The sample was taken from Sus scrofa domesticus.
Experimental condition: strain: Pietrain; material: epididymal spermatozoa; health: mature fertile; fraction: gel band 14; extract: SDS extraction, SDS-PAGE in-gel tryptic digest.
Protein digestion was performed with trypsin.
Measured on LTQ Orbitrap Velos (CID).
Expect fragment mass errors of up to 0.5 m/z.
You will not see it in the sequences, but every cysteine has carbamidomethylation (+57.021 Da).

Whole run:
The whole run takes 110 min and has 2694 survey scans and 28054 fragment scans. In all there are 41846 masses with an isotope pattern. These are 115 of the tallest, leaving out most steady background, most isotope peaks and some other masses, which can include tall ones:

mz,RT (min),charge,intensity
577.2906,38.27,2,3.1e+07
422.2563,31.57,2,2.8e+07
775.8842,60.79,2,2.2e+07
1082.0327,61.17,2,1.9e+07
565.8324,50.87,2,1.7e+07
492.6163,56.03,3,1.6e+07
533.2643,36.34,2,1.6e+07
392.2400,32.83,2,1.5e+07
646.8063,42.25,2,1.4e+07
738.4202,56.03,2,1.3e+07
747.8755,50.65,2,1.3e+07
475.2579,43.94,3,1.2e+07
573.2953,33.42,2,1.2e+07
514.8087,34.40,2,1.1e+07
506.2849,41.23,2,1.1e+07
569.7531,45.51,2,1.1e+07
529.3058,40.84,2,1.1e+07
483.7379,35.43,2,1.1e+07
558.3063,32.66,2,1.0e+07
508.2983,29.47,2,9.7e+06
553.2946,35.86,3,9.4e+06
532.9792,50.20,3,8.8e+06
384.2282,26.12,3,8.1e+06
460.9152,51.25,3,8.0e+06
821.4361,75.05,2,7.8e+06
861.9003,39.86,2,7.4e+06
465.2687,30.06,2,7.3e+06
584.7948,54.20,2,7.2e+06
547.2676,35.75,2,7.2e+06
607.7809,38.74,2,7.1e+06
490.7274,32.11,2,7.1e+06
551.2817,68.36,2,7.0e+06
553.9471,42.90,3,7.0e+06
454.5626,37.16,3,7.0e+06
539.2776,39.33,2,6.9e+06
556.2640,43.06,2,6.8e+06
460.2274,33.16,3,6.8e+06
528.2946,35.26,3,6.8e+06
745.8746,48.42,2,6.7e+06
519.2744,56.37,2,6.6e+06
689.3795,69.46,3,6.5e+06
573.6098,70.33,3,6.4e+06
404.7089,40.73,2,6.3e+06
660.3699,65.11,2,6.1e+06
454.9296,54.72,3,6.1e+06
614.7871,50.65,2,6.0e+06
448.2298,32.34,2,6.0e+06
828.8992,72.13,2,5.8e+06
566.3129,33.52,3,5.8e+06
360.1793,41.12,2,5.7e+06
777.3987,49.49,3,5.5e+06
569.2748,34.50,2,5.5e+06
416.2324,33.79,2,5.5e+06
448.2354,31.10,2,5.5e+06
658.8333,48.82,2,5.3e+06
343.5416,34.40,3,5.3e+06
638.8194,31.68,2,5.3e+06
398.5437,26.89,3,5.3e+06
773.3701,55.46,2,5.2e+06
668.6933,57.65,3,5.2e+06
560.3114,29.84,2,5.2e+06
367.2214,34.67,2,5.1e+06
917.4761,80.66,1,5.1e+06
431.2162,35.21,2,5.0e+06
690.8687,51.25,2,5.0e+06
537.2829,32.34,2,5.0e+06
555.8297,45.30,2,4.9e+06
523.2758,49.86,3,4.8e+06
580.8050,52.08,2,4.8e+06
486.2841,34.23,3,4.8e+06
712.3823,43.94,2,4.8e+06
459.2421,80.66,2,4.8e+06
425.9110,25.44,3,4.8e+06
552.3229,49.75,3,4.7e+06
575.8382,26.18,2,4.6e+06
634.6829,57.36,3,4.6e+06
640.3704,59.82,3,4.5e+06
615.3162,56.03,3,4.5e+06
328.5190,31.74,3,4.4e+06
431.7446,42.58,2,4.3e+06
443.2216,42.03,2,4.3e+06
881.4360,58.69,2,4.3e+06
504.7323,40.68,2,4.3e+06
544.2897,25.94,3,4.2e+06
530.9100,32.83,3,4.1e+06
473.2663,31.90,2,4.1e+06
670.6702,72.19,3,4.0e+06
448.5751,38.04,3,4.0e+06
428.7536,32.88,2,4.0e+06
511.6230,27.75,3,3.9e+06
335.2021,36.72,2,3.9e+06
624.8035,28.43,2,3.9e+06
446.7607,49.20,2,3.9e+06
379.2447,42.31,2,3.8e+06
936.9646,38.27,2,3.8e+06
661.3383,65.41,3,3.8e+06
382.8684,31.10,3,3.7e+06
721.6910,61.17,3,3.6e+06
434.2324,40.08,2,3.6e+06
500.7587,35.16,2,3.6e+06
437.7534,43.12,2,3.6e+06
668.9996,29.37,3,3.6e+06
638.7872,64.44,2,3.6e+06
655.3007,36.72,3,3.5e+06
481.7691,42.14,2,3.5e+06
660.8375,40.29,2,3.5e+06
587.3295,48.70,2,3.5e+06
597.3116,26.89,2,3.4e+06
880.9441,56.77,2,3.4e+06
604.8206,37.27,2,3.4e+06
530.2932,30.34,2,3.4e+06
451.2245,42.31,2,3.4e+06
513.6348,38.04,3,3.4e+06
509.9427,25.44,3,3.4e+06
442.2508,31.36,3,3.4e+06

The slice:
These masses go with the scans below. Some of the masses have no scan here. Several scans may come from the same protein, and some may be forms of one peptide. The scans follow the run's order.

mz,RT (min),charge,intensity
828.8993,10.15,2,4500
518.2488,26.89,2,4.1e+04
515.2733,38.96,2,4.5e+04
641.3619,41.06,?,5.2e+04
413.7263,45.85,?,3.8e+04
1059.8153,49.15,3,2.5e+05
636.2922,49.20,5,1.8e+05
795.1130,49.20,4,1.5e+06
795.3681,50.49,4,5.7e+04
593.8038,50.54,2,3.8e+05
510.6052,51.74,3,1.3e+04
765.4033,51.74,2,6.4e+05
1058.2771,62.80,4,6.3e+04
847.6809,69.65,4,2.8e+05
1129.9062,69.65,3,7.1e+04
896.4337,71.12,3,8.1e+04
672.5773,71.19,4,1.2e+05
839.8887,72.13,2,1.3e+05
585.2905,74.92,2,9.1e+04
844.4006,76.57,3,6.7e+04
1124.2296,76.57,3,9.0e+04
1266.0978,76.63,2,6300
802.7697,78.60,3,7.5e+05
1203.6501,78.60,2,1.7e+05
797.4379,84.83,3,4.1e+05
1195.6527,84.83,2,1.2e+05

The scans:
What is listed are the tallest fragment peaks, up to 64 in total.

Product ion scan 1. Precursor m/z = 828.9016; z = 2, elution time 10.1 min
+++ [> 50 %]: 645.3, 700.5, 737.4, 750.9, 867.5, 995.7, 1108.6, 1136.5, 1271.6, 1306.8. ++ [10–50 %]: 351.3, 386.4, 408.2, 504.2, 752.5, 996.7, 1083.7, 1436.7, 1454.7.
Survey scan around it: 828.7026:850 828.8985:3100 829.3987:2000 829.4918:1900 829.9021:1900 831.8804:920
Assigned peaks: y3+ +FGK (351.3), y4+ +G (408.2), y9+ (995.7), y10+ +L (1108.6), y11+ +Y (1271.6), y12++ +Q (700.5), b3+ +AWQ (386.4), b9+ (1136.5), b11+ +LG (1306.8), y5-NH3+ (504.2), b5-NH3+ (645.3), b12-NH3+ (1436.7), y9+ 13C (996.7)
Putative peptide: AWQYLEDETLGFGK - 99%
Protein: Acrosin-binding protein (ACRBP, Q29016)

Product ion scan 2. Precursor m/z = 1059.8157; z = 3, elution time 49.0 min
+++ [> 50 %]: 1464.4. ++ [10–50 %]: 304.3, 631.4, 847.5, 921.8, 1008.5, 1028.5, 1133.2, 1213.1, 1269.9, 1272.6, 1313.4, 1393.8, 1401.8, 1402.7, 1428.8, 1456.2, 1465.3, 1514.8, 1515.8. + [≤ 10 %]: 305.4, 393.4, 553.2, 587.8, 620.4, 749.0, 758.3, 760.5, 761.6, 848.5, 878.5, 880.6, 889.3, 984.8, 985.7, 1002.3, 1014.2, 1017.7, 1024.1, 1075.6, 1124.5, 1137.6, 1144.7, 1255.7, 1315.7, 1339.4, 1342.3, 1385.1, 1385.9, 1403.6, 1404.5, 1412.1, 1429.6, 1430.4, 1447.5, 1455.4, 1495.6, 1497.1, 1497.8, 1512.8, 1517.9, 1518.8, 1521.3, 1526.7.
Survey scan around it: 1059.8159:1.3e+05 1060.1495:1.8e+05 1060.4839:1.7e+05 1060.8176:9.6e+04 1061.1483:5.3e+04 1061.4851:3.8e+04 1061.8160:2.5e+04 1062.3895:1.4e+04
Assigned peaks: y5+ (631.4), y6+ +E (760.5), y7+ +S (847.5), y9+ +CH (1144.7), y10+ +Q (1272.6), y11+ +E (1401.8), y12+ +L (1514.8), y14++ +LK (878.5), y16++ +CS (1002.3), y17++ +F (1075.6), y18++ +D (1133.2), y19++ +C (1213.1), y20++ +L (1269.9), y21++ +S (1313.4), y23++ +AC (1428.8), y24++ +A (1464.4), y25+++ +L (1014.2), b4+ (393.4), b9+ (1028.5), b17++ (1017.7), y10-NH3+ (1255.7), y12-NH3+ (1497.8), y24-H2O++ (1455.4), b3-H2O+ (304.3), b22-H2O++ (1315.7), b23+++ or y15++ (921.8), b17-H2O++ or y25-H2O+++ (1008.5), y7+ 13C (848.5), y12+ 13C (1515.8)
Putative peptide: HLAACSLCDFCSLKLEQCHSETNLQR - 99%
Protein: Acrosin-binding protein (ACRBP, Q29016)

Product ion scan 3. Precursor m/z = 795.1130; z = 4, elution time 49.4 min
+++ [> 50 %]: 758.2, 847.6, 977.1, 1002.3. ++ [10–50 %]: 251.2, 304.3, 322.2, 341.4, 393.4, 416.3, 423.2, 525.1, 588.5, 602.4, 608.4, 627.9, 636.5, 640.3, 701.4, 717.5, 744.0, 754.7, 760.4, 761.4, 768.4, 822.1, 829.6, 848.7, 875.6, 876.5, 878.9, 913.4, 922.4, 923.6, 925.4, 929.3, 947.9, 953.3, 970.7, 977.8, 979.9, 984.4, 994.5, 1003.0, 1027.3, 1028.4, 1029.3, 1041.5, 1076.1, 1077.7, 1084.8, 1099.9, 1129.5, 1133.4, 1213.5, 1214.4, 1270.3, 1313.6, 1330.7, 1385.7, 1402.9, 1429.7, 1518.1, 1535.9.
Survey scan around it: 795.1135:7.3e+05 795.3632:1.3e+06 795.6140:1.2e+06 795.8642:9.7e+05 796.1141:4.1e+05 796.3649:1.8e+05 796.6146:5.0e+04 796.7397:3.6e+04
The same neutral mass as scan 2, at another charge and at about the same time. The peaks in common include scan 2's b9+, y6+, y7+, y14++, y16++, y18++, y19++ and y21++.
Assigned peaks: y3+ +LQR (416.3), y6+ +ETN (760.4), y7+ +S (847.6), y8+ +H (984.4), y11++ +EQC (701.4), y12++ +L (758.2), y13++ +K (822.1), y14++ +L (878.9), y15++ +S (922.4), y16++ +C (1002.3), y17+++ +F (717.5), y18++ +D (1133.4), y19++ +C (1213.5), y21++ +SL (1313.6), y22+++ +C (929.3), b2+ +HL (251.2), b3+ +A (322.2), b6+ +ACS (640.3), b8+ +LC (913.4), b9+ +D (1028.4), b10++ +F (588.5), b13++ +CSL (768.4), b3-H2O+ (304.3), y6+ 13C (761.4), y7+ 13C (848.7), b9+ 13C (1029.3)
Putative peptide: HLAACSLCDFCSLKLEQCHSETNLQR - 99%
Protein: Acrosin-binding protein (ACRBP, Q29016)

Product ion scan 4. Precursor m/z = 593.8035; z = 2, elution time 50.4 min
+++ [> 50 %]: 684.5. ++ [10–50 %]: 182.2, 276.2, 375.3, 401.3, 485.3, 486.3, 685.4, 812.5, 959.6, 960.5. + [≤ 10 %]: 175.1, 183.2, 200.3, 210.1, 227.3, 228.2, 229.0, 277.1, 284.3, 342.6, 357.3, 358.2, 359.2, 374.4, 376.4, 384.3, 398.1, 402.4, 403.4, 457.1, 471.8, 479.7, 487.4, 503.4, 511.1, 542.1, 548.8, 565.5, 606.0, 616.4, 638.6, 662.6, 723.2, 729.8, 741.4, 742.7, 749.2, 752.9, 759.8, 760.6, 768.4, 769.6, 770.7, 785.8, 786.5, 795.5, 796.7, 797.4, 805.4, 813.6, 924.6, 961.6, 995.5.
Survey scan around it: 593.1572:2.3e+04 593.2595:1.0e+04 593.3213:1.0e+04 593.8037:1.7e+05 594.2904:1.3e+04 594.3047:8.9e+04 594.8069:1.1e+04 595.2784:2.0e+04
Assigned peaks: y1+ +R (175.1), y3+ +PE (401.3), y5+ +PW (684.5), y6+ +Q (812.5), y7+ +F (959.6), b2+ +QV (228.2), b3+ +F (375.3), b4+ +Q (503.4), b6+ +PW (786.5), y6-NH3+ (795.5), b3-H2O+ (357.3), b3-NH3+ (358.2), b4-H2O+ (485.3), b6-H2O+ (768.4), a2+ (200.3), b3-NH3+ 13C (359.2), b3+ 13C (376.4), y3+ 13C (402.4), y5+ 13C (685.4), y6-NH3+ 13C (796.7), y6+ 13C (813.6), y7+ 13C (960.5)
Putative peptide: QVFQPWPER - 99%
Protein: Acrosin-binding protein (ACRBP, Q29016)

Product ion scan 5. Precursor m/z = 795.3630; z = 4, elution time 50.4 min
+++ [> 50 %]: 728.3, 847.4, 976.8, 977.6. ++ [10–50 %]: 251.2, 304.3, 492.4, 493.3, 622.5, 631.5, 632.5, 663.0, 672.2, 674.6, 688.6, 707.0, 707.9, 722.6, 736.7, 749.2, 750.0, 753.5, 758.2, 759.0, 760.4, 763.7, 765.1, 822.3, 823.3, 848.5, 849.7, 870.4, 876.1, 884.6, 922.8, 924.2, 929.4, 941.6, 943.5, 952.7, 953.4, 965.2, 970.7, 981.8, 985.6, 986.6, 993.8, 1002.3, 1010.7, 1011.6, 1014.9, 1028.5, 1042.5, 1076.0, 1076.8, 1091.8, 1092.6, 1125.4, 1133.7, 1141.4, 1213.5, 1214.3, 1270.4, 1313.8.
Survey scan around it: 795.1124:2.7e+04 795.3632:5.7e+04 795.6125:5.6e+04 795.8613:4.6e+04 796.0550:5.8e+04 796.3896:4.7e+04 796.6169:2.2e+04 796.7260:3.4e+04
Assigned peaks: y5+ (631.5), y6+ +E (760.4), y7+ +S (847.4), y13++ (822.3), y15++ +SL (922.8), y17++ +FC (1076.0), y18++ +D (1133.7), y19++ +C (1213.5), y20++ +L (1270.4), y21++ +S (1313.8), y22+++ +C (929.4), y24+++ +AA (976.8), b2+ +HL (251.2), b7+ (753.5), b9+ +CD (1028.5), b3-H2O+ (304.3), b16++ or y23+++ (953.4), b25+++ or y16++ (1002.3), y7+ 13C (848.5)
Putative peptide: HLAACSLCDFCSLKLEQ[+0.9840]CHSETNLQR - 30% / HLAACSLCDFCSLKLEQCHSETN[+0.9840]LQR - 30% / HLAACSLCDFCSLKLEQCHSETNLQ[+0.9840]R - 25%
Protein: Acrosin-binding protein (ACRBP, Q29016)

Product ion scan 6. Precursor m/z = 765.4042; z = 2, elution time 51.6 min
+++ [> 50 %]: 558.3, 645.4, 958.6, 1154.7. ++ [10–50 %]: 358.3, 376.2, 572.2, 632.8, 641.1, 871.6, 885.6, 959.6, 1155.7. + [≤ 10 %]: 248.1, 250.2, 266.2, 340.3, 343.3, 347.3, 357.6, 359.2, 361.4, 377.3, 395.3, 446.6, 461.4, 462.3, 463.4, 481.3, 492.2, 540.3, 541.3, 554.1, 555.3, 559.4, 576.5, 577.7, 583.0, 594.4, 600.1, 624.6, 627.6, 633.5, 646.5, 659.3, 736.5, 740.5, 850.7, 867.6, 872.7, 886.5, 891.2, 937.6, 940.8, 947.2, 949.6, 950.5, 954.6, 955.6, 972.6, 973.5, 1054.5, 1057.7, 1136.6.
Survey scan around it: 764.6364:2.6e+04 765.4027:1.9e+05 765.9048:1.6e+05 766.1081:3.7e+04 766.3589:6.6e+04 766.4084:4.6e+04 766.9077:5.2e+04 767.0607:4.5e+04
Assigned peaks: y3+ +SLK (347.3), y4+ +N (461.4), y5+ +P (558.3), y6+ +S (645.4), y8+ +IL (871.6), y9+ +S (958.6), y10+ +V (1057.7), y11+ +P (1154.7), b2+ +CS (248.1), b3+ +Q (376.2), b5+ +PV (572.2), b6+ +S (659.3), b8+ +IL (885.6), b9+ +S (972.6), y5-H2O+ (540.3), y7-H2O+ (740.5), y12-H2O++ (632.8), b3-H2O+ (358.3), b8-H2O+ (867.6), b3+ 13C (377.3), y5+ 13C (559.4), y6+ 13C (646.5), y8+ 13C (872.7), b8+ 13C (886.5), y9+ 13C (959.6), b9+ 13C (973.5), y11+ 13C (1155.7)
Putative peptide: CSQPVSILSPNSLK - 99%
Protein: Acrosin-binding protein (ACRBP, Q29016)

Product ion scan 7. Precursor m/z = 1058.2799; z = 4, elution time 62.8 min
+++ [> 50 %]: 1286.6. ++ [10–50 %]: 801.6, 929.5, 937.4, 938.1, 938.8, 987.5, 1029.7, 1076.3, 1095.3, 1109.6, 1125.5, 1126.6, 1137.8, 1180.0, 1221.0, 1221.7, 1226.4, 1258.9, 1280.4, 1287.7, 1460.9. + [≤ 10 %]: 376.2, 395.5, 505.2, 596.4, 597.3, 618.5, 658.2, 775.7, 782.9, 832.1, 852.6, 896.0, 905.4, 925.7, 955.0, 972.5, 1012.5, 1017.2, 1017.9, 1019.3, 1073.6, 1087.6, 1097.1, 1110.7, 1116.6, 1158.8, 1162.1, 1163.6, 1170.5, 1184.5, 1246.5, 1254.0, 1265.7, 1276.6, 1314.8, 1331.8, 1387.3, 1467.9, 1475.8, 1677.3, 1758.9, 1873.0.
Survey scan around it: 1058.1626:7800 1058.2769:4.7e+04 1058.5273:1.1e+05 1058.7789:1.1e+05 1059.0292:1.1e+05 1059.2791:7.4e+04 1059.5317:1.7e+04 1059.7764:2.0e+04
Assigned peaks: y5+ (505.2), y6+ +I (618.5), y9+ +SSH (929.5), y11+ +PV (1125.5), y14+ +M[+15.9949]TS (1460.9), y16++ +TT (832.1), y18+ +PI (1873.0), y22++ (1137.8), y24++ +DT (1246.5), b3+ +CSQ (376.2), b9+ (972.5), y17-NH3+ (1758.9), y25-H2O++ (1286.6), b22-H2O++ (1170.5), y11+ 13C (1126.6)
Putative peptide: CSQPVSILSPNSLKEVDTSSEVPITTM[+15.9949]TSPVSSHITATGR - 90%
Protein: Acrosin-binding protein (ACRBP, Q29016)

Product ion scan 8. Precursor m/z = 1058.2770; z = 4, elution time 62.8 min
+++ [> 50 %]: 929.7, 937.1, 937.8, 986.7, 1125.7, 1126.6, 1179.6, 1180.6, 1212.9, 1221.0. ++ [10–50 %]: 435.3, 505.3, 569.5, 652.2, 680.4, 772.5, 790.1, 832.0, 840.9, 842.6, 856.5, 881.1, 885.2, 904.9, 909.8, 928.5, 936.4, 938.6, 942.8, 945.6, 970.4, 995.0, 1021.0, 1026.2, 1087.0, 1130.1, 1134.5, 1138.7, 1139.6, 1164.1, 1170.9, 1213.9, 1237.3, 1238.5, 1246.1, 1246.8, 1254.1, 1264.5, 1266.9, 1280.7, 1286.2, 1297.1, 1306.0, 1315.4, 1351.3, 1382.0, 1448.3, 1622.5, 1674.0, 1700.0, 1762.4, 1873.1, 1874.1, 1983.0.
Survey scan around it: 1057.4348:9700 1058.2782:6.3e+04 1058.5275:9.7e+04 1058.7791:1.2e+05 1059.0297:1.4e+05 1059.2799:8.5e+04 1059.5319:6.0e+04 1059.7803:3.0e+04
The same precursor as scan 7 and at about the same time. Shared peaks include that scan's y5+, y9+, y11+, y16++, y18+ and y24++.
Assigned peaks: y5+ (505.3), y8+ +SHI (842.6), y9+ +S (929.7), y11+ +PV (1125.7), y12+ +S (1212.9), y16++ (832.0), y18+ +PI (1873.1), y18++ (937.1), y19++ +V (986.7), y24++ (1246.1), y31+++ (1087.0), y37+++ (1286.2), b7+ (772.5), b21++ (1130.1), b22++ +V (1179.6), b22-H2O++ (1170.9), y12+ 13C (1213.9), y18+ 13C (1874.1)
Putative peptide: CSQPVSILSPNSLKEVDTSSEVPITTM[+15.9949]TSPVSSHITATGR - 90%
Protein: Acrosin-binding protein (ACRBP, Q29016)

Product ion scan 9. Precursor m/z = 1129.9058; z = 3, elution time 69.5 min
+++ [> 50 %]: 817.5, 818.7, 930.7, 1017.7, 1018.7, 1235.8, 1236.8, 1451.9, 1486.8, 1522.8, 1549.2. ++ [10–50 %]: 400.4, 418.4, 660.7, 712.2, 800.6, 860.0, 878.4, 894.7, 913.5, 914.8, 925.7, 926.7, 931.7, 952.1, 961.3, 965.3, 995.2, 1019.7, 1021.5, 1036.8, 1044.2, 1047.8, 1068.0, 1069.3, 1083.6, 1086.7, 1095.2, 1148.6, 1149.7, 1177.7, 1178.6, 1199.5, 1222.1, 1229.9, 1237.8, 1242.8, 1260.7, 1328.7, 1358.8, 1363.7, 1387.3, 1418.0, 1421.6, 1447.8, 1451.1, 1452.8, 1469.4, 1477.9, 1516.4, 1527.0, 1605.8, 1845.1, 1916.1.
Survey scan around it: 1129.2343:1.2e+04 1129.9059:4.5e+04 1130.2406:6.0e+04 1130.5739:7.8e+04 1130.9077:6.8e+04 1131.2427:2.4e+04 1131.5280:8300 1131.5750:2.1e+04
Assigned peaks: y4+ (418.4), y8+ (817.5), y9+ +I (930.7), y10+ +S (1017.7), y11+ +M (1148.6), y12+ +S (1235.8), y13+ +Q (1363.7), y18+ (1845.1), y25++ (1328.7), y28++ +DNS (1486.8), b22++ (1229.9), y8-NH3+ (800.6), y8+ 13C (818.7), y12+ 13C (1236.8)
Putative peptide: QQCDNSHKTPFISPLLASQSMSIGTQIGTLK - 90%
Protein: Acrosin-binding protein (ACRBP, Q29016)

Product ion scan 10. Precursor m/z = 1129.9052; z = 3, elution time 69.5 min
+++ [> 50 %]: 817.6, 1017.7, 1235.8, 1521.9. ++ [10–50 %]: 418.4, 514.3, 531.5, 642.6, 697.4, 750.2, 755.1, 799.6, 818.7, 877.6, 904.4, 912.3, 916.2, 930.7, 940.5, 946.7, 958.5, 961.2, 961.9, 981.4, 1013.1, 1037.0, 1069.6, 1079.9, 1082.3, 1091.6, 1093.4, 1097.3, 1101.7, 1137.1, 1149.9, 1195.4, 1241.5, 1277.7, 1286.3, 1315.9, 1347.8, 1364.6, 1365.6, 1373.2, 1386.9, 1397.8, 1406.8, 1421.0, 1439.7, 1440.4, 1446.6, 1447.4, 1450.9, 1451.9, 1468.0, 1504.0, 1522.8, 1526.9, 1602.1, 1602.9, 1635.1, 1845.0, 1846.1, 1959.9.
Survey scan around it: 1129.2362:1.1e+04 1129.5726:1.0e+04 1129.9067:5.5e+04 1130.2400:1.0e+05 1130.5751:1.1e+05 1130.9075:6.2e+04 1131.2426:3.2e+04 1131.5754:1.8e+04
The same precursor as scan 9 and at about the same time. Shared peaks include scan 9's y4+, y8+, y9+, y10+, y12+ and y18+.
Assigned peaks: y4+ (418.4), y5+ +I (531.5), y8+ +GTQ (817.6), y9+ +I (930.7), y10+ +S (1017.7), y12+ +SM (1235.8), y14+ +SQ (1450.9), y15+ +A (1521.9), y16+ +L (1635.1), y18+ +PL (1845.0), b15++ (877.6), b18++ +LAS (1013.1), b23++ (1286.3), y8-H2O+ (799.6), b4-H2O+ (514.3), b8-NH3+ (981.4), b12-NH3+ (1439.7), b13-NH3+ (1526.9), y8+ 13C (818.7), y14+ 13C (1451.9), y15+ 13C (1522.8), y18+ 13C (1846.1)
Putative peptide: QQCDNSHKTPFISPLLASQSMSIGTQIGTLK - 90%
Protein: Acrosin-binding protein (ACRBP, Q29016)

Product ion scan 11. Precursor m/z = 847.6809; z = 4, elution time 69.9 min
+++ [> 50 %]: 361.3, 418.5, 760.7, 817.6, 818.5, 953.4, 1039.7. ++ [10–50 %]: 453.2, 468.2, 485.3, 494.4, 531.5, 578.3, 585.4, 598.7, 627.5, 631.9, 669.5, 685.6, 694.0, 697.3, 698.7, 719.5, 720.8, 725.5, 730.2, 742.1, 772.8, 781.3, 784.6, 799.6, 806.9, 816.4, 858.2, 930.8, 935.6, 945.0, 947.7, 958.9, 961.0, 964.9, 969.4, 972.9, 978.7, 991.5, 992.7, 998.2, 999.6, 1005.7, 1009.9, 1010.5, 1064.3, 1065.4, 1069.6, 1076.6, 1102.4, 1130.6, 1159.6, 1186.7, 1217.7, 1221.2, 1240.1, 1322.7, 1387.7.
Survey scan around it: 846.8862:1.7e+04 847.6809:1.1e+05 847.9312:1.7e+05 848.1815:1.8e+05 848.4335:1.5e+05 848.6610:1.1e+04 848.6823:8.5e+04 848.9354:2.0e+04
Same neutral mass as scan 10, at another charge and at about the same time. Shared peaks include that scan's y4+, y5+, y8+ and y9+.
Assigned peaks: y3+ +TLK (361.3), y4+ +G (418.5), y5+ +I (531.5), y7+ +TQ (760.7), y8+ +G (817.6), y9+ +I (930.8), b13++ (772.8), b23+++ (858.2), b28+++ (1009.9), y8+ 13C (818.5)
Putative peptide: QQCDNSHKTPFISPLLASQSMSIGTQIGTLK - 90%
Protein: Acrosin-binding protein (ACRBP, Q29016)

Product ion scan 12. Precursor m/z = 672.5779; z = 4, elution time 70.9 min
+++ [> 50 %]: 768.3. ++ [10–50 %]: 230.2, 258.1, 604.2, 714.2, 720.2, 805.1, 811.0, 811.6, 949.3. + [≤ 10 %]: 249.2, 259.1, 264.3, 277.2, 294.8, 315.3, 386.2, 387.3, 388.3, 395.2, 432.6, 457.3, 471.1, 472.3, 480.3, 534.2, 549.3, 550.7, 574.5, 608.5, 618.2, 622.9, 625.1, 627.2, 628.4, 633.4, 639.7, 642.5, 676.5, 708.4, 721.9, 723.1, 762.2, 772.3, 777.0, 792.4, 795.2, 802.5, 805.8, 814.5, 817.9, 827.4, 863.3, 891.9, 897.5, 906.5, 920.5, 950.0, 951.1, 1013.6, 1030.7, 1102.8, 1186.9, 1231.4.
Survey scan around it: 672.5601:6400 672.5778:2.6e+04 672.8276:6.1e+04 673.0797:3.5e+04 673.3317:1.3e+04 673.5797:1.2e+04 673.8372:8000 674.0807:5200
Assigned peaks: y11++ (618.2), y13++ +GF (720.2), y16++ +ETL (891.9), y17++ +D (949.3), y18++ +E (1013.6), y19+++ +L (714.2), y20+++ +Y (768.3), b2+ +AW (258.1), b3+ +Q (386.2), b4+ +Y (549.3), b7+ +LED (906.5), a2+ (230.2), y21-H2O+++ or y21-NH3+++ (805.1), y21+++ or b14-H2O++ (811.0)
Putative peptide: AWQYLEDETLGFGKSVCDSLGRR - 99%
Protein: Acrosin-binding protein (ACRBP, Q29016)

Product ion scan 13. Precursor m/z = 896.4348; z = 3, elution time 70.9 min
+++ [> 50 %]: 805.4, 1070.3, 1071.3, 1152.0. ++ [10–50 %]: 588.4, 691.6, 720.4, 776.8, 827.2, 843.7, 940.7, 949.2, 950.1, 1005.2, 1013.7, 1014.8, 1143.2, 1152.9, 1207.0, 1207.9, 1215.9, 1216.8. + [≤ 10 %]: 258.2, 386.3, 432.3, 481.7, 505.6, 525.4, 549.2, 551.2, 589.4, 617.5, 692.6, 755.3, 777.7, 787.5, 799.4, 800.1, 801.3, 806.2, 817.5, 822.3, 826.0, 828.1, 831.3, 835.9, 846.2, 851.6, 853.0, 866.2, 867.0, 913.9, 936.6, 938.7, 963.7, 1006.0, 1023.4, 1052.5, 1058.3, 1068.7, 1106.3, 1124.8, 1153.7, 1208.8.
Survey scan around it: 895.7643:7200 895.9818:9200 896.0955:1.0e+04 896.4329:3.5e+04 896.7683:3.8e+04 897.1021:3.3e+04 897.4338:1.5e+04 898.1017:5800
Same neutral mass as scan 12, at another charge and at about the same time. Shared peaks include scan 12's b2+, b3+, b4+, y17++ and y18++.
Assigned peaks: y5+ (588.4), y7++ +CD (432.3), y9++ +SV (525.4), y12++ +FGK (691.6), y14++ +LG (776.8), y15++ +T (827.2), y17++ +DE (949.2), y18++ +E (1013.7), y19++ +L (1070.3), y20++ +Y (1152.0), y21++ +Q (1215.9), b2+ +AW (258.2), b3+ +Q (386.3), b4+ +Y (549.2)
Putative peptide: AWQYLEDETLGFGKSVCDSLGRR - 99%
Protein: Acrosin-binding protein (ACRBP, Q29016)

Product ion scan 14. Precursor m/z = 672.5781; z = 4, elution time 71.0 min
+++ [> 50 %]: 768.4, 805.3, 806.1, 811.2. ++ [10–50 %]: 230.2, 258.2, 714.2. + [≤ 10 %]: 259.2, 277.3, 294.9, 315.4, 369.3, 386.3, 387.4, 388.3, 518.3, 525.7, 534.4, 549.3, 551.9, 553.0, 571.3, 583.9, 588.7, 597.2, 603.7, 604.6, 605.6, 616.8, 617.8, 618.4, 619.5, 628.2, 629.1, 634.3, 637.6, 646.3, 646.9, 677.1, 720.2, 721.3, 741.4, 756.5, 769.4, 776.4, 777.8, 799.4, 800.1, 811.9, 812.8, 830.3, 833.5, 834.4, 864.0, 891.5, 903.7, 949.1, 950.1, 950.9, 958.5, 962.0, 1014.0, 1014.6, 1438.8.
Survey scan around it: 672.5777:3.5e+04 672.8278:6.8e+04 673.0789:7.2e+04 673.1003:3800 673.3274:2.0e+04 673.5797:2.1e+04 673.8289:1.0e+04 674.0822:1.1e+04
The same neutral mass as scan 13, in a different charge state and at about the same time. Shared peaks include that scan's b2+, b3+, b4+, y14++ and y17++.
Assigned peaks: y5++ (294.9), y13+ (1438.8), y13++ (720.2), y14++ +L (776.4), y16++ +ET (891.5), y17++ +D (949.1), y19+++ +LE (714.2), y20+++ +Y (768.4), b2+ +AW (258.2), b3+ +Q (386.3), b4+ +Y (549.3), a2+ (230.2), y21+++ or b14-H2O++ (811.2)
Putative peptide: AWQYLEDETLGFGKSVCDSLGRR - 99%
Protein: Acrosin-binding protein (ACRBP, Q29016)

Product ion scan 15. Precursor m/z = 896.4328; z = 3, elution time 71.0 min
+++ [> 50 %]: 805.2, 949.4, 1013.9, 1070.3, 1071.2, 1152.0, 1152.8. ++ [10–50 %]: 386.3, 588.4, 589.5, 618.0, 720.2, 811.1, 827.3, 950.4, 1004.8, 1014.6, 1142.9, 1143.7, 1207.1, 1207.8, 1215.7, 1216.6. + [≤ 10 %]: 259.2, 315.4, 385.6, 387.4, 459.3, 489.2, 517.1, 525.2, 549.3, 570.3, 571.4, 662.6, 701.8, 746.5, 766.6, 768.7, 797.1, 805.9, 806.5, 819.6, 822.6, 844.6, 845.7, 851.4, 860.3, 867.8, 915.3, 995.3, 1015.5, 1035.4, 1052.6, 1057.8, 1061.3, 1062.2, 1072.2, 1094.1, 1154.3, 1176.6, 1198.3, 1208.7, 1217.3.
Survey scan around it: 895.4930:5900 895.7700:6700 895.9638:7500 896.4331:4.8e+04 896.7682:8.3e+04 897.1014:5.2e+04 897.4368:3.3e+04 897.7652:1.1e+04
The same neutral mass as scan 12, at another charge and at about the same time. Recurring here: scan 12's b3+, b4+, y11++, y13++, y17++ and y18++.
Assigned peaks: y5+ (588.4), y11++ (618.0), y13++ +GF (720.2), y15++ +TL (827.3), y17++ +DE (949.4), y18++ +E (1013.9), y19++ +L (1070.3), y20++ +Y (1152.0), y21++ +Q (1215.7), b3+ +AWQ (386.3), b4+ +Y (549.3), b8+ (1035.4), b19++ (1094.1), y5-H2O+ (570.3), y5-NH3+ (571.4), b14-H2O++ or y21+++ (811.1)
Putative peptide: AWQYLEDETLGFGKSVCDSLGRR - 99%
Protein: Acrosin-binding protein (ACRBP, Q29016)

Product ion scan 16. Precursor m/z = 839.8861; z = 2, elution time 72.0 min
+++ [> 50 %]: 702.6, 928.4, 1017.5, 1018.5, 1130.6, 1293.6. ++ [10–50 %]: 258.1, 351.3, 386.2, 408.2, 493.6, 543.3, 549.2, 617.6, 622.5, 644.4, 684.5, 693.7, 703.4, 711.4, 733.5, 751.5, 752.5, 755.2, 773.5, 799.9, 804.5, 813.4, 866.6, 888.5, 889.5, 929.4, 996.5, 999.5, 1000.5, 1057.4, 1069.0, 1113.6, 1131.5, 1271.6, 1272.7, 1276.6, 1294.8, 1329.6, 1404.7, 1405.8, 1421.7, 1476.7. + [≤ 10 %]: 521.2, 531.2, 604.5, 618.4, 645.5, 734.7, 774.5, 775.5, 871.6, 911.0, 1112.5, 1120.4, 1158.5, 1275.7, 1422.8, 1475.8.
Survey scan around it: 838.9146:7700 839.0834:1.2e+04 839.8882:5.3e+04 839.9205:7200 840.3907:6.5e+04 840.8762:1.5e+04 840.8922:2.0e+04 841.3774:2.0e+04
Against scan 1, this peptide measures about 21.97 Da heavier. The peaks in common include that scan's b3+, y3+ and y4+. Moved by the same mass, divided by the ion's charge: that scan's b9+ to 1158.5, y9+ to 1017.5, y10+ to 1130.6, y11+ to 1293.6, y12++ to 711.4.
Assigned peaks: y3+ +FGK (351.3), y4+ +G (408.2), y6+ +TL (622.5), y7+ +E (751.5), y9+ +E[+21.9819]D (1017.5), y10+ +L (1130.6), y11+ +Y (1293.6), y12+ +Q (1421.7), y12++ (711.4), y13++ +W (804.5), b2+ +AW (258.1), b3+ +Q (386.2), b4+ +Y (549.2), b6+ +LE[+21.9819] (813.4), b7+ +D (928.4), b8+ +E (1057.4), b9+ +T (1158.5), b10+ +L (1271.6), b12+ +GF (1475.8), y7-H2O+ (733.5), y10-H2O+ (1112.5), y11-H2O+ (1275.7), y11-NH3+ (1276.6), y12-NH3+ (1404.7), b4-H2O+ (531.2), b5-H2O+ (644.4), y5+ or a4+ (521.2), y7+ 13C (752.5), b7+ 13C (929.4), y9+ 13C (1018.5), y10+ 13C (1131.5), b10+ 13C (1272.7), y11+ 13C (1294.8), y12+ 13C (1422.8)
Putative peptide: AWQYLEDETLGFGK with a sodium ion in place of a proton (+21.982 Da); the site is not settled - 90%
Protein: Acrosin-binding protein (ACRBP, Q29016)

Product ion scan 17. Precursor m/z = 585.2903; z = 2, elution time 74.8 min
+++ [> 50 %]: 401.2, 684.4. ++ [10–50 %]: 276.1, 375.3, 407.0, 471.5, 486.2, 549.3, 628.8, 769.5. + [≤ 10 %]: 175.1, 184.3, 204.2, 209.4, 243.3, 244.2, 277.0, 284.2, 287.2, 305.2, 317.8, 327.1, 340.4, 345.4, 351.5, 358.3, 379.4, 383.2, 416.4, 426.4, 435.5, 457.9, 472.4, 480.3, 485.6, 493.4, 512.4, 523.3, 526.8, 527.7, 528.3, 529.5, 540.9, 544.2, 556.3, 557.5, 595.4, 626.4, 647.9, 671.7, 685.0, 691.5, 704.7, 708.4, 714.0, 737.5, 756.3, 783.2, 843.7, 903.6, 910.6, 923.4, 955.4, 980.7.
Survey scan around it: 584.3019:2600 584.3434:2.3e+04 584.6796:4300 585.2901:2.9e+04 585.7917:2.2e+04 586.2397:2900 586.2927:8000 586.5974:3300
Compared with scan 4, the neutral mass is about 17.03 Da lighter. The peaks in common include scan 4's y1+, y3+ and y5+. Moved by the same mass: that scan's b3+ to 358.3, b4+ to 486.2, b6+ to 769.5.
Assigned peaks: y1+ +R (175.1), y3+ +PE (401.2), y5+ +PW (684.4), y6++ +Q (407.0), y7++ +F (480.3), b3+ +[-17.0265]-QVF (358.3), b4+ +Q (486.2), b6+ +PW (769.5), y2-NH3+ (287.2), y3-H2O+ (383.2)
Putative peptide: [-17.0265]-QVFQPWPER - 99%
Protein: Acrosin-binding protein (ACRBP, Q29016)

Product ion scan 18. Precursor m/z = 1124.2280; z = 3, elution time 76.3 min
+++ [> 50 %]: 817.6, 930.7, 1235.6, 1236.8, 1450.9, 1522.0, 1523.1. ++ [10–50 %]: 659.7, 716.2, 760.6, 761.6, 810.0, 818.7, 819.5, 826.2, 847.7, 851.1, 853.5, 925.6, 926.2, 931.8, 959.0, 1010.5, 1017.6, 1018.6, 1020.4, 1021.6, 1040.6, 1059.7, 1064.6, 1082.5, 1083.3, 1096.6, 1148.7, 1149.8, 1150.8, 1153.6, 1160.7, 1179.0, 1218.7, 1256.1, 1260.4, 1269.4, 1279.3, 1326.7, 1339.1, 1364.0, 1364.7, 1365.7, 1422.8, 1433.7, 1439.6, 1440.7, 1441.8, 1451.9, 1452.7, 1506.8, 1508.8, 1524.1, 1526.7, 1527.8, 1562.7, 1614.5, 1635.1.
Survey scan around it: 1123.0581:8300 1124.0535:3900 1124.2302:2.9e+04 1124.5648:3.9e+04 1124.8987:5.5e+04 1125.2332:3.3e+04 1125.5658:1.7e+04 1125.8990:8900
Compared with scan 10, this peptide measures about 17.03 Da lighter. Shared peaks include scan 10's y8+, y9+, y10+, y12+, y14+, y15+ and y16+.
Assigned peaks: y7+ (760.6), y8+ +G (817.6), y9+ +I (930.7), y10+ +S (1017.6), y11+ +M (1148.7), y12+ +S (1235.6), y13+ +Q (1364.0), y14+ +S (1450.9), y15+ +A (1522.0), y15++ (761.6), y16+ +L (1635.1), y21++ (1096.6), b6+ (716.2), b7+ +H (853.5), b9+ +KT (1082.5), b11+ +PF (1326.7), b12+ +I (1439.6), b13+ +S (1526.7), b16++ +PLL (925.6), b9-H2O+ (1064.6), b12-NH3+ (1422.8), b13-H2O+ (1508.8), b19-H2O++ (1059.7), y8+ 13C (818.7), y9+ 13C (931.8), y11+ 13C (1149.8), y12+ 13C (1236.8), b12+ 13C (1440.7), y14+ 13C (1451.9), y15+ 13C (1523.1)
Putative peptide: [-17.0265]-QQCDNSHKTPFISPLLASQSMSIGTQIGTLK - 99%
Protein: Acrosin-binding protein (ACRBP, Q29016)

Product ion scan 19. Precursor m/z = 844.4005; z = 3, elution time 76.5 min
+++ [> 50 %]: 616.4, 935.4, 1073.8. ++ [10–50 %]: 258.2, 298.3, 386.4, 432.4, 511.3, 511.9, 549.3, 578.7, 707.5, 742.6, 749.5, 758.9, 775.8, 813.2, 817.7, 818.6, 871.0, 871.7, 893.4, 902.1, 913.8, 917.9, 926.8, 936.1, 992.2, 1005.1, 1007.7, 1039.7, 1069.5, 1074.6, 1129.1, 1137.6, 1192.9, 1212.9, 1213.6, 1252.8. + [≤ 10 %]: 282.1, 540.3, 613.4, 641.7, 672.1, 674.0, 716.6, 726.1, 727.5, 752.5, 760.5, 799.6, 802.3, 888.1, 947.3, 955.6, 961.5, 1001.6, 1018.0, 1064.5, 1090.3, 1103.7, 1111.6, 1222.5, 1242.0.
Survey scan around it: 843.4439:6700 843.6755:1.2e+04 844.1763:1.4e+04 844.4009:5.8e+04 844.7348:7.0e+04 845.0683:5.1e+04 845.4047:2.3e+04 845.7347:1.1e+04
Compared with scan 15, this peptide measures about 156.10 Da lighter. Recurring here: that scan's b3+ and b4+. Shifted by that mass, divided by the ion's charge: that scan's y5+ to 432.4 (y4+ here), y17++ to 871.0 (y16++ here), y18++ to 935.4 (y17++ here), y19++ to 992.2 (y18++ here), y20++ to 1073.8 (y19++ here).
Assigned peaks: y4+ (432.4), y6+ +CD (707.5), y8+ +SV (893.4), y11++ +FGK (613.4), y16++ (871.0), y17++ +E (935.4), y18++ +L (992.2), y19++ +Y (1073.8), y20++ +Q (1137.6), y20+++ (758.9), b2+ +AW (258.2), b3+ +Q (386.4), b4+ +Y (549.3), b12++ (727.5)
Putative peptide: AWQYLEDETLGFGKSVCDSLGR - 99%
Protein: Acrosin-binding protein (ACRBP, Q29016)

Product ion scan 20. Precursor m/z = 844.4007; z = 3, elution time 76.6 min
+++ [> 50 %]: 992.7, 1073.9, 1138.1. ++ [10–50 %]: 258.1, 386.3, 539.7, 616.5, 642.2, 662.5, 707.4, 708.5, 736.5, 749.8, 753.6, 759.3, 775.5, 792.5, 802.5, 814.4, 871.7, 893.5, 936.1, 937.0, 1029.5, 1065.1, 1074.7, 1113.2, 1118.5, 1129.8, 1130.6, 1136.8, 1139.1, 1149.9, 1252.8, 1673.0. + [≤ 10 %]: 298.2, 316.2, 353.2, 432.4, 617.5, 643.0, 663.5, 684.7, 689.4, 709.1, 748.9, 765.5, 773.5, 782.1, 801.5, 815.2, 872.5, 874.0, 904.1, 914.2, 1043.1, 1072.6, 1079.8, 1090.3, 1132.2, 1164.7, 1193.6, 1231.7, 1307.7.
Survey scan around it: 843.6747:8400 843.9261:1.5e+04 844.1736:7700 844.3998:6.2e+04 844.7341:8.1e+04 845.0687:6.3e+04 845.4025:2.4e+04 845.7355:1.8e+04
The same precursor as scan 19 and at about the same time. Shared peaks include that scan's b2+, b3+, y4+, y6+, y8+ and y19++.
Assigned peaks: y4+ (432.4), y6+ +CD (707.4), y8+ +SV (893.5), y12++ (642.2), y14++ +TL (748.9), y19++ (1073.9), b2+ +AW (258.1), b3+ +Q (386.3), b5+ +YL (662.5), b9+ (1136.8), b6-H2O+ (773.5), b9-H2O+ (1118.5), b10-H2O+ (1231.7), b16-H2O++ (904.1)
Putative peptide: AWQYLEDETLGFGKSVCDSLGR - 99%
Protein: Acrosin-binding protein (ACRBP, Q29016)

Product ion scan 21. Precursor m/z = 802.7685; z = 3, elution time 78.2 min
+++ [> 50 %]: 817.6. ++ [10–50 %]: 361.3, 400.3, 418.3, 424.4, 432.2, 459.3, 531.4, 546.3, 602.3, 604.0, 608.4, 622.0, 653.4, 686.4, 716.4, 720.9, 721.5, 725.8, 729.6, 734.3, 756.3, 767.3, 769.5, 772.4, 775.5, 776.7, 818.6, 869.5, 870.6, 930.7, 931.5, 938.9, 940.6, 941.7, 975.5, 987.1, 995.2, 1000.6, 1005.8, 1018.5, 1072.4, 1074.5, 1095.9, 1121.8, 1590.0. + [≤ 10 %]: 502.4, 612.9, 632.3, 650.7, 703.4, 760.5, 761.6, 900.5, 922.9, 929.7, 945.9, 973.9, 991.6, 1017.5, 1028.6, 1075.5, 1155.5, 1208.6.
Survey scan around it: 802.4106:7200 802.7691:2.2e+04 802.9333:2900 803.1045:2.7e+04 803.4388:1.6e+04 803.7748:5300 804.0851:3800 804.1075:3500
Relative to scan 10, the neutral mass is about 981.41 Da lighter. Shared peaks include scan 10's y4+, y5+, y8+, y9+ and y10+.
Assigned peaks: y3+ +TLK (361.3), y4+ +G (418.3), y5+ +I (531.4), y7+ +TQ (760.5), y8+ +G (817.6), y9+ +I (930.7), y10+ +S (1017.5), y15++ (769.5), b4+ (459.3), b5+ +S (546.3), b7+ +PL (756.3), b8+ +L (869.5), b9+ +A (940.6), b12++ +SQS (622.0), b15+ +M[+15.9949]SI (1590.0), b19++ (995.2), y4-H2O+ (400.3), y10-NH3+ (1000.6), b12-H2O++ (612.9), b13-H2O++ (686.4), b18-H2O++ (929.7), b22-H2O++ (1121.8), y8+ 13C (818.6), b8+ 13C (870.6), b9+ 13C (941.7)
Putative peptide: TPFISPLLASQSM[+15.9949]SIGTQIGTLK - 99%
Protein: Acrosin-binding protein (ACRBP, Q29016)

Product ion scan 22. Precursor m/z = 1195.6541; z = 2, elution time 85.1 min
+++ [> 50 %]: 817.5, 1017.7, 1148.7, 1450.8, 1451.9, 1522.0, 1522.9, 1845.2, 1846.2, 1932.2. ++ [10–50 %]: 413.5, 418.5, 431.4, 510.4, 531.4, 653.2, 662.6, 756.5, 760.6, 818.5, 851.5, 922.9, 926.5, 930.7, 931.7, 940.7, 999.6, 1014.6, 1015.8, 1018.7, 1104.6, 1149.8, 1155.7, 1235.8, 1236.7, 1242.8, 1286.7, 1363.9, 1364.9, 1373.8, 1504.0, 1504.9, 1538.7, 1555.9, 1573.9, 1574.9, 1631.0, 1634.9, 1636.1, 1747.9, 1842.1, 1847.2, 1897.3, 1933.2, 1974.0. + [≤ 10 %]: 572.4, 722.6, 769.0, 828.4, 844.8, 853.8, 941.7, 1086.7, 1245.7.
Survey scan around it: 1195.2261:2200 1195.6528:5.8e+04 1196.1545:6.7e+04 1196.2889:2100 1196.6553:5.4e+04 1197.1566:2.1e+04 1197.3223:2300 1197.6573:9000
Against scan 21, the neutral mass is about 15.99 Da lighter. Shared peaks include scan 21's b7+, b9+, y4+, y5+, y7+, y8+, y9+ and y10+. Moved by the same mass: scan 21's b15+ to 1573.9.
Assigned peaks: y4+ (418.5), y5+ +I (531.4), y7+ +TQ (760.6), y8+ +G (817.5), y9+ +I (930.7), y10+ +S (1017.7), y11+ +M (1148.7), y12+ +S (1235.8), y13+ +Q (1363.9), y14+ +S (1450.8), y15+ +A (1522.0), y16+ +L (1634.9), y17+ +L (1747.9), y18+ +P (1845.2), y19+ +S (1932.2), b7+ (756.5), b9+ +LA (940.7), b11+ +SQ (1155.7), b12+ +S (1242.8), b13+ +M (1373.8), b15+ +SI (1573.9), b16+ +G (1631.0), y15-H2O+ (1504.0), b8-H2O+ (851.5), b15-H2O+ (1555.9), b18-H2O+ (1842.1), a4+ (431.4), a10+ or y10-H2O+ (999.6), y8+ 13C (818.5), y9+ 13C (931.7), b9+ 13C (941.7), y10+ 13C (1018.7), y11+ 13C (1149.8), y12+ 13C (1236.7), y13+ 13C (1364.9), y14+ 13C (1451.9), y15-H2O+ 13C (1504.9), y15+ 13C (1522.9), b15+ 13C (1574.9), y16+ 13C (1636.1), y18+ 13C (1846.2), y19+ 13C (1933.2)
Putative peptide: TPFISPLLASQSMSIGTQIGTLK - 99%
Protein: Acrosin-binding protein (ACRBP, Q29016)

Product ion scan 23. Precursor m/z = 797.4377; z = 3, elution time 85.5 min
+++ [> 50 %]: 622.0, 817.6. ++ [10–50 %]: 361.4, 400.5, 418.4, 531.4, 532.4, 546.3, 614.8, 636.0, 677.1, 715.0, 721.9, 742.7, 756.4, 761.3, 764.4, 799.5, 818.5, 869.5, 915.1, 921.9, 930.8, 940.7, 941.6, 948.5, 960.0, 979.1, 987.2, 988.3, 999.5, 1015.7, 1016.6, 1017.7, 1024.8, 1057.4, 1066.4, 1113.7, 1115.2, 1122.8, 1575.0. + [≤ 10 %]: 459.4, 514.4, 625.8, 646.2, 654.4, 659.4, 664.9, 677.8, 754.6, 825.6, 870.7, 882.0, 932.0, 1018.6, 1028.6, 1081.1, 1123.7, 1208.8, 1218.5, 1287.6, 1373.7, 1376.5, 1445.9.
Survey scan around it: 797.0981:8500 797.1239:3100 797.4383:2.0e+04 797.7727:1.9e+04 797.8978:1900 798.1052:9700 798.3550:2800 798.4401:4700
The same neutral mass as scan 22, at another charge and at about the same time. The peaks in common include that scan's b7+, b9+, b13+, y4+, y5+ and y8+.
Assigned peaks: y3+ +TLK (361.4), y4+ +G (418.4), y5+ +I (531.4), y6+ +Q (659.4), y8+ +GT (817.6), b4+ (459.4), b5+ +S (546.3), b7+ +PL (756.4), b8+ +L (869.5), b9+ +A (940.7), b12++ +SQS (622.0), b13+ +M (1373.7), b19++ (987.2), b20++ +G (1015.7), b21++ +T (1066.4), b22++ +L (1122.8), y8-H2O+ (799.5), b21-H2O++ (1057.4), b22-H2O++ (1113.7), y5-NH3+ or b10++ (514.4), b18++ or y9+ (930.8), y8+ 13C (818.5), b8+ 13C (870.7)
Putative peptide: TPFISPLLASQSMSIGTQIGTLK - 99%
Protein: Acrosin-binding protein (ACRBP, Q29016)

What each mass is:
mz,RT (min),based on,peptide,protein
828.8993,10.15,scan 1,AWQYLEDETLGFGK,ACRBP
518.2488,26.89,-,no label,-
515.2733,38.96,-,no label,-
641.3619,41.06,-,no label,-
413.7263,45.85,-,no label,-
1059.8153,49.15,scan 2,HLAACSLCDFCSLKLEQCHSETNLQR,ACRBP
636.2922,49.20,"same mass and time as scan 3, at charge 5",HLAACSLCDFCSLKLEQCHSETNLQR,ACRBP
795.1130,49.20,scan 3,HLAACSLCDFCSLKLEQCHSETNLQR,ACRBP
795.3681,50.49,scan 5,HLAACSLCDFCSLKLEQ[+0.9840]CHSETNLQR (site uncertain),ACRBP
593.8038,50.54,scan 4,QVFQPWPER,ACRBP
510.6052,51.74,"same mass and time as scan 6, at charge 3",CSQPVSILSPNSLK,ACRBP
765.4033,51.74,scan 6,CSQPVSILSPNSLK,ACRBP
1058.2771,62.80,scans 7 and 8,CSQPVSILSPNSLKEVDTSSEVPITTM[+15.9949]TSPVSSHITATGR,ACRBP
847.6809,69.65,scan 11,QQCDNSHKTPFISPLLASQSMSIGTQIGTLK,ACRBP
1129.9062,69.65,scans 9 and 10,QQCDNSHKTPFISPLLASQSMSIGTQIGTLK,ACRBP
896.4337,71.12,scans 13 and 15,AWQYLEDETLGFGKSVCDSLGRR,ACRBP
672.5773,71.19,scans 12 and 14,AWQYLEDETLGFGKSVCDSLGRR,ACRBP
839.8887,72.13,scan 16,AWQYLEDETLGFGK with a sodium ion in place of a proton (+21.982 Da); the site is not settled,ACRBP
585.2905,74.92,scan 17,[-17.0265]-QVFQPWPER,ACRBP
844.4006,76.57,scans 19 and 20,AWQYLEDETLGFGKSVCDSLGR,ACRBP
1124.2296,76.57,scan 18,[-17.0265]-QQCDNSHKTPFISPLLASQSMSIGTQIGTLK,ACRBP
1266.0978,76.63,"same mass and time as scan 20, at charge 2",AWQYLEDETLGFGKSVCDSLGR,ACRBP
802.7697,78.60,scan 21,TPFISPLLASQSM[+15.9949]SIGTQIGTLK,ACRBP
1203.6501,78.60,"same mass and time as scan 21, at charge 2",TPFISPLLASQSM[+15.9949]SIGTQIGTLK,ACRBP
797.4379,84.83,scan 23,TPFISPLLASQSMSIGTQIGTLK,ACRBP
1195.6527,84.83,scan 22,TPFISPLLASQSMSIGTQIGTLK,ACRBP

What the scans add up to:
- Scans 1, 2, 3, 4, 5, 6, 7, 8, 9, 10, 11, 12, 13, 14, 15, 16, 17, 18, 19, 20, 21, 22 and 23: 9 peptides of Acrosin-binding protein (ACRBP, Q29016). These scans cover residues 123-171 and 341-420 of its 539 residues.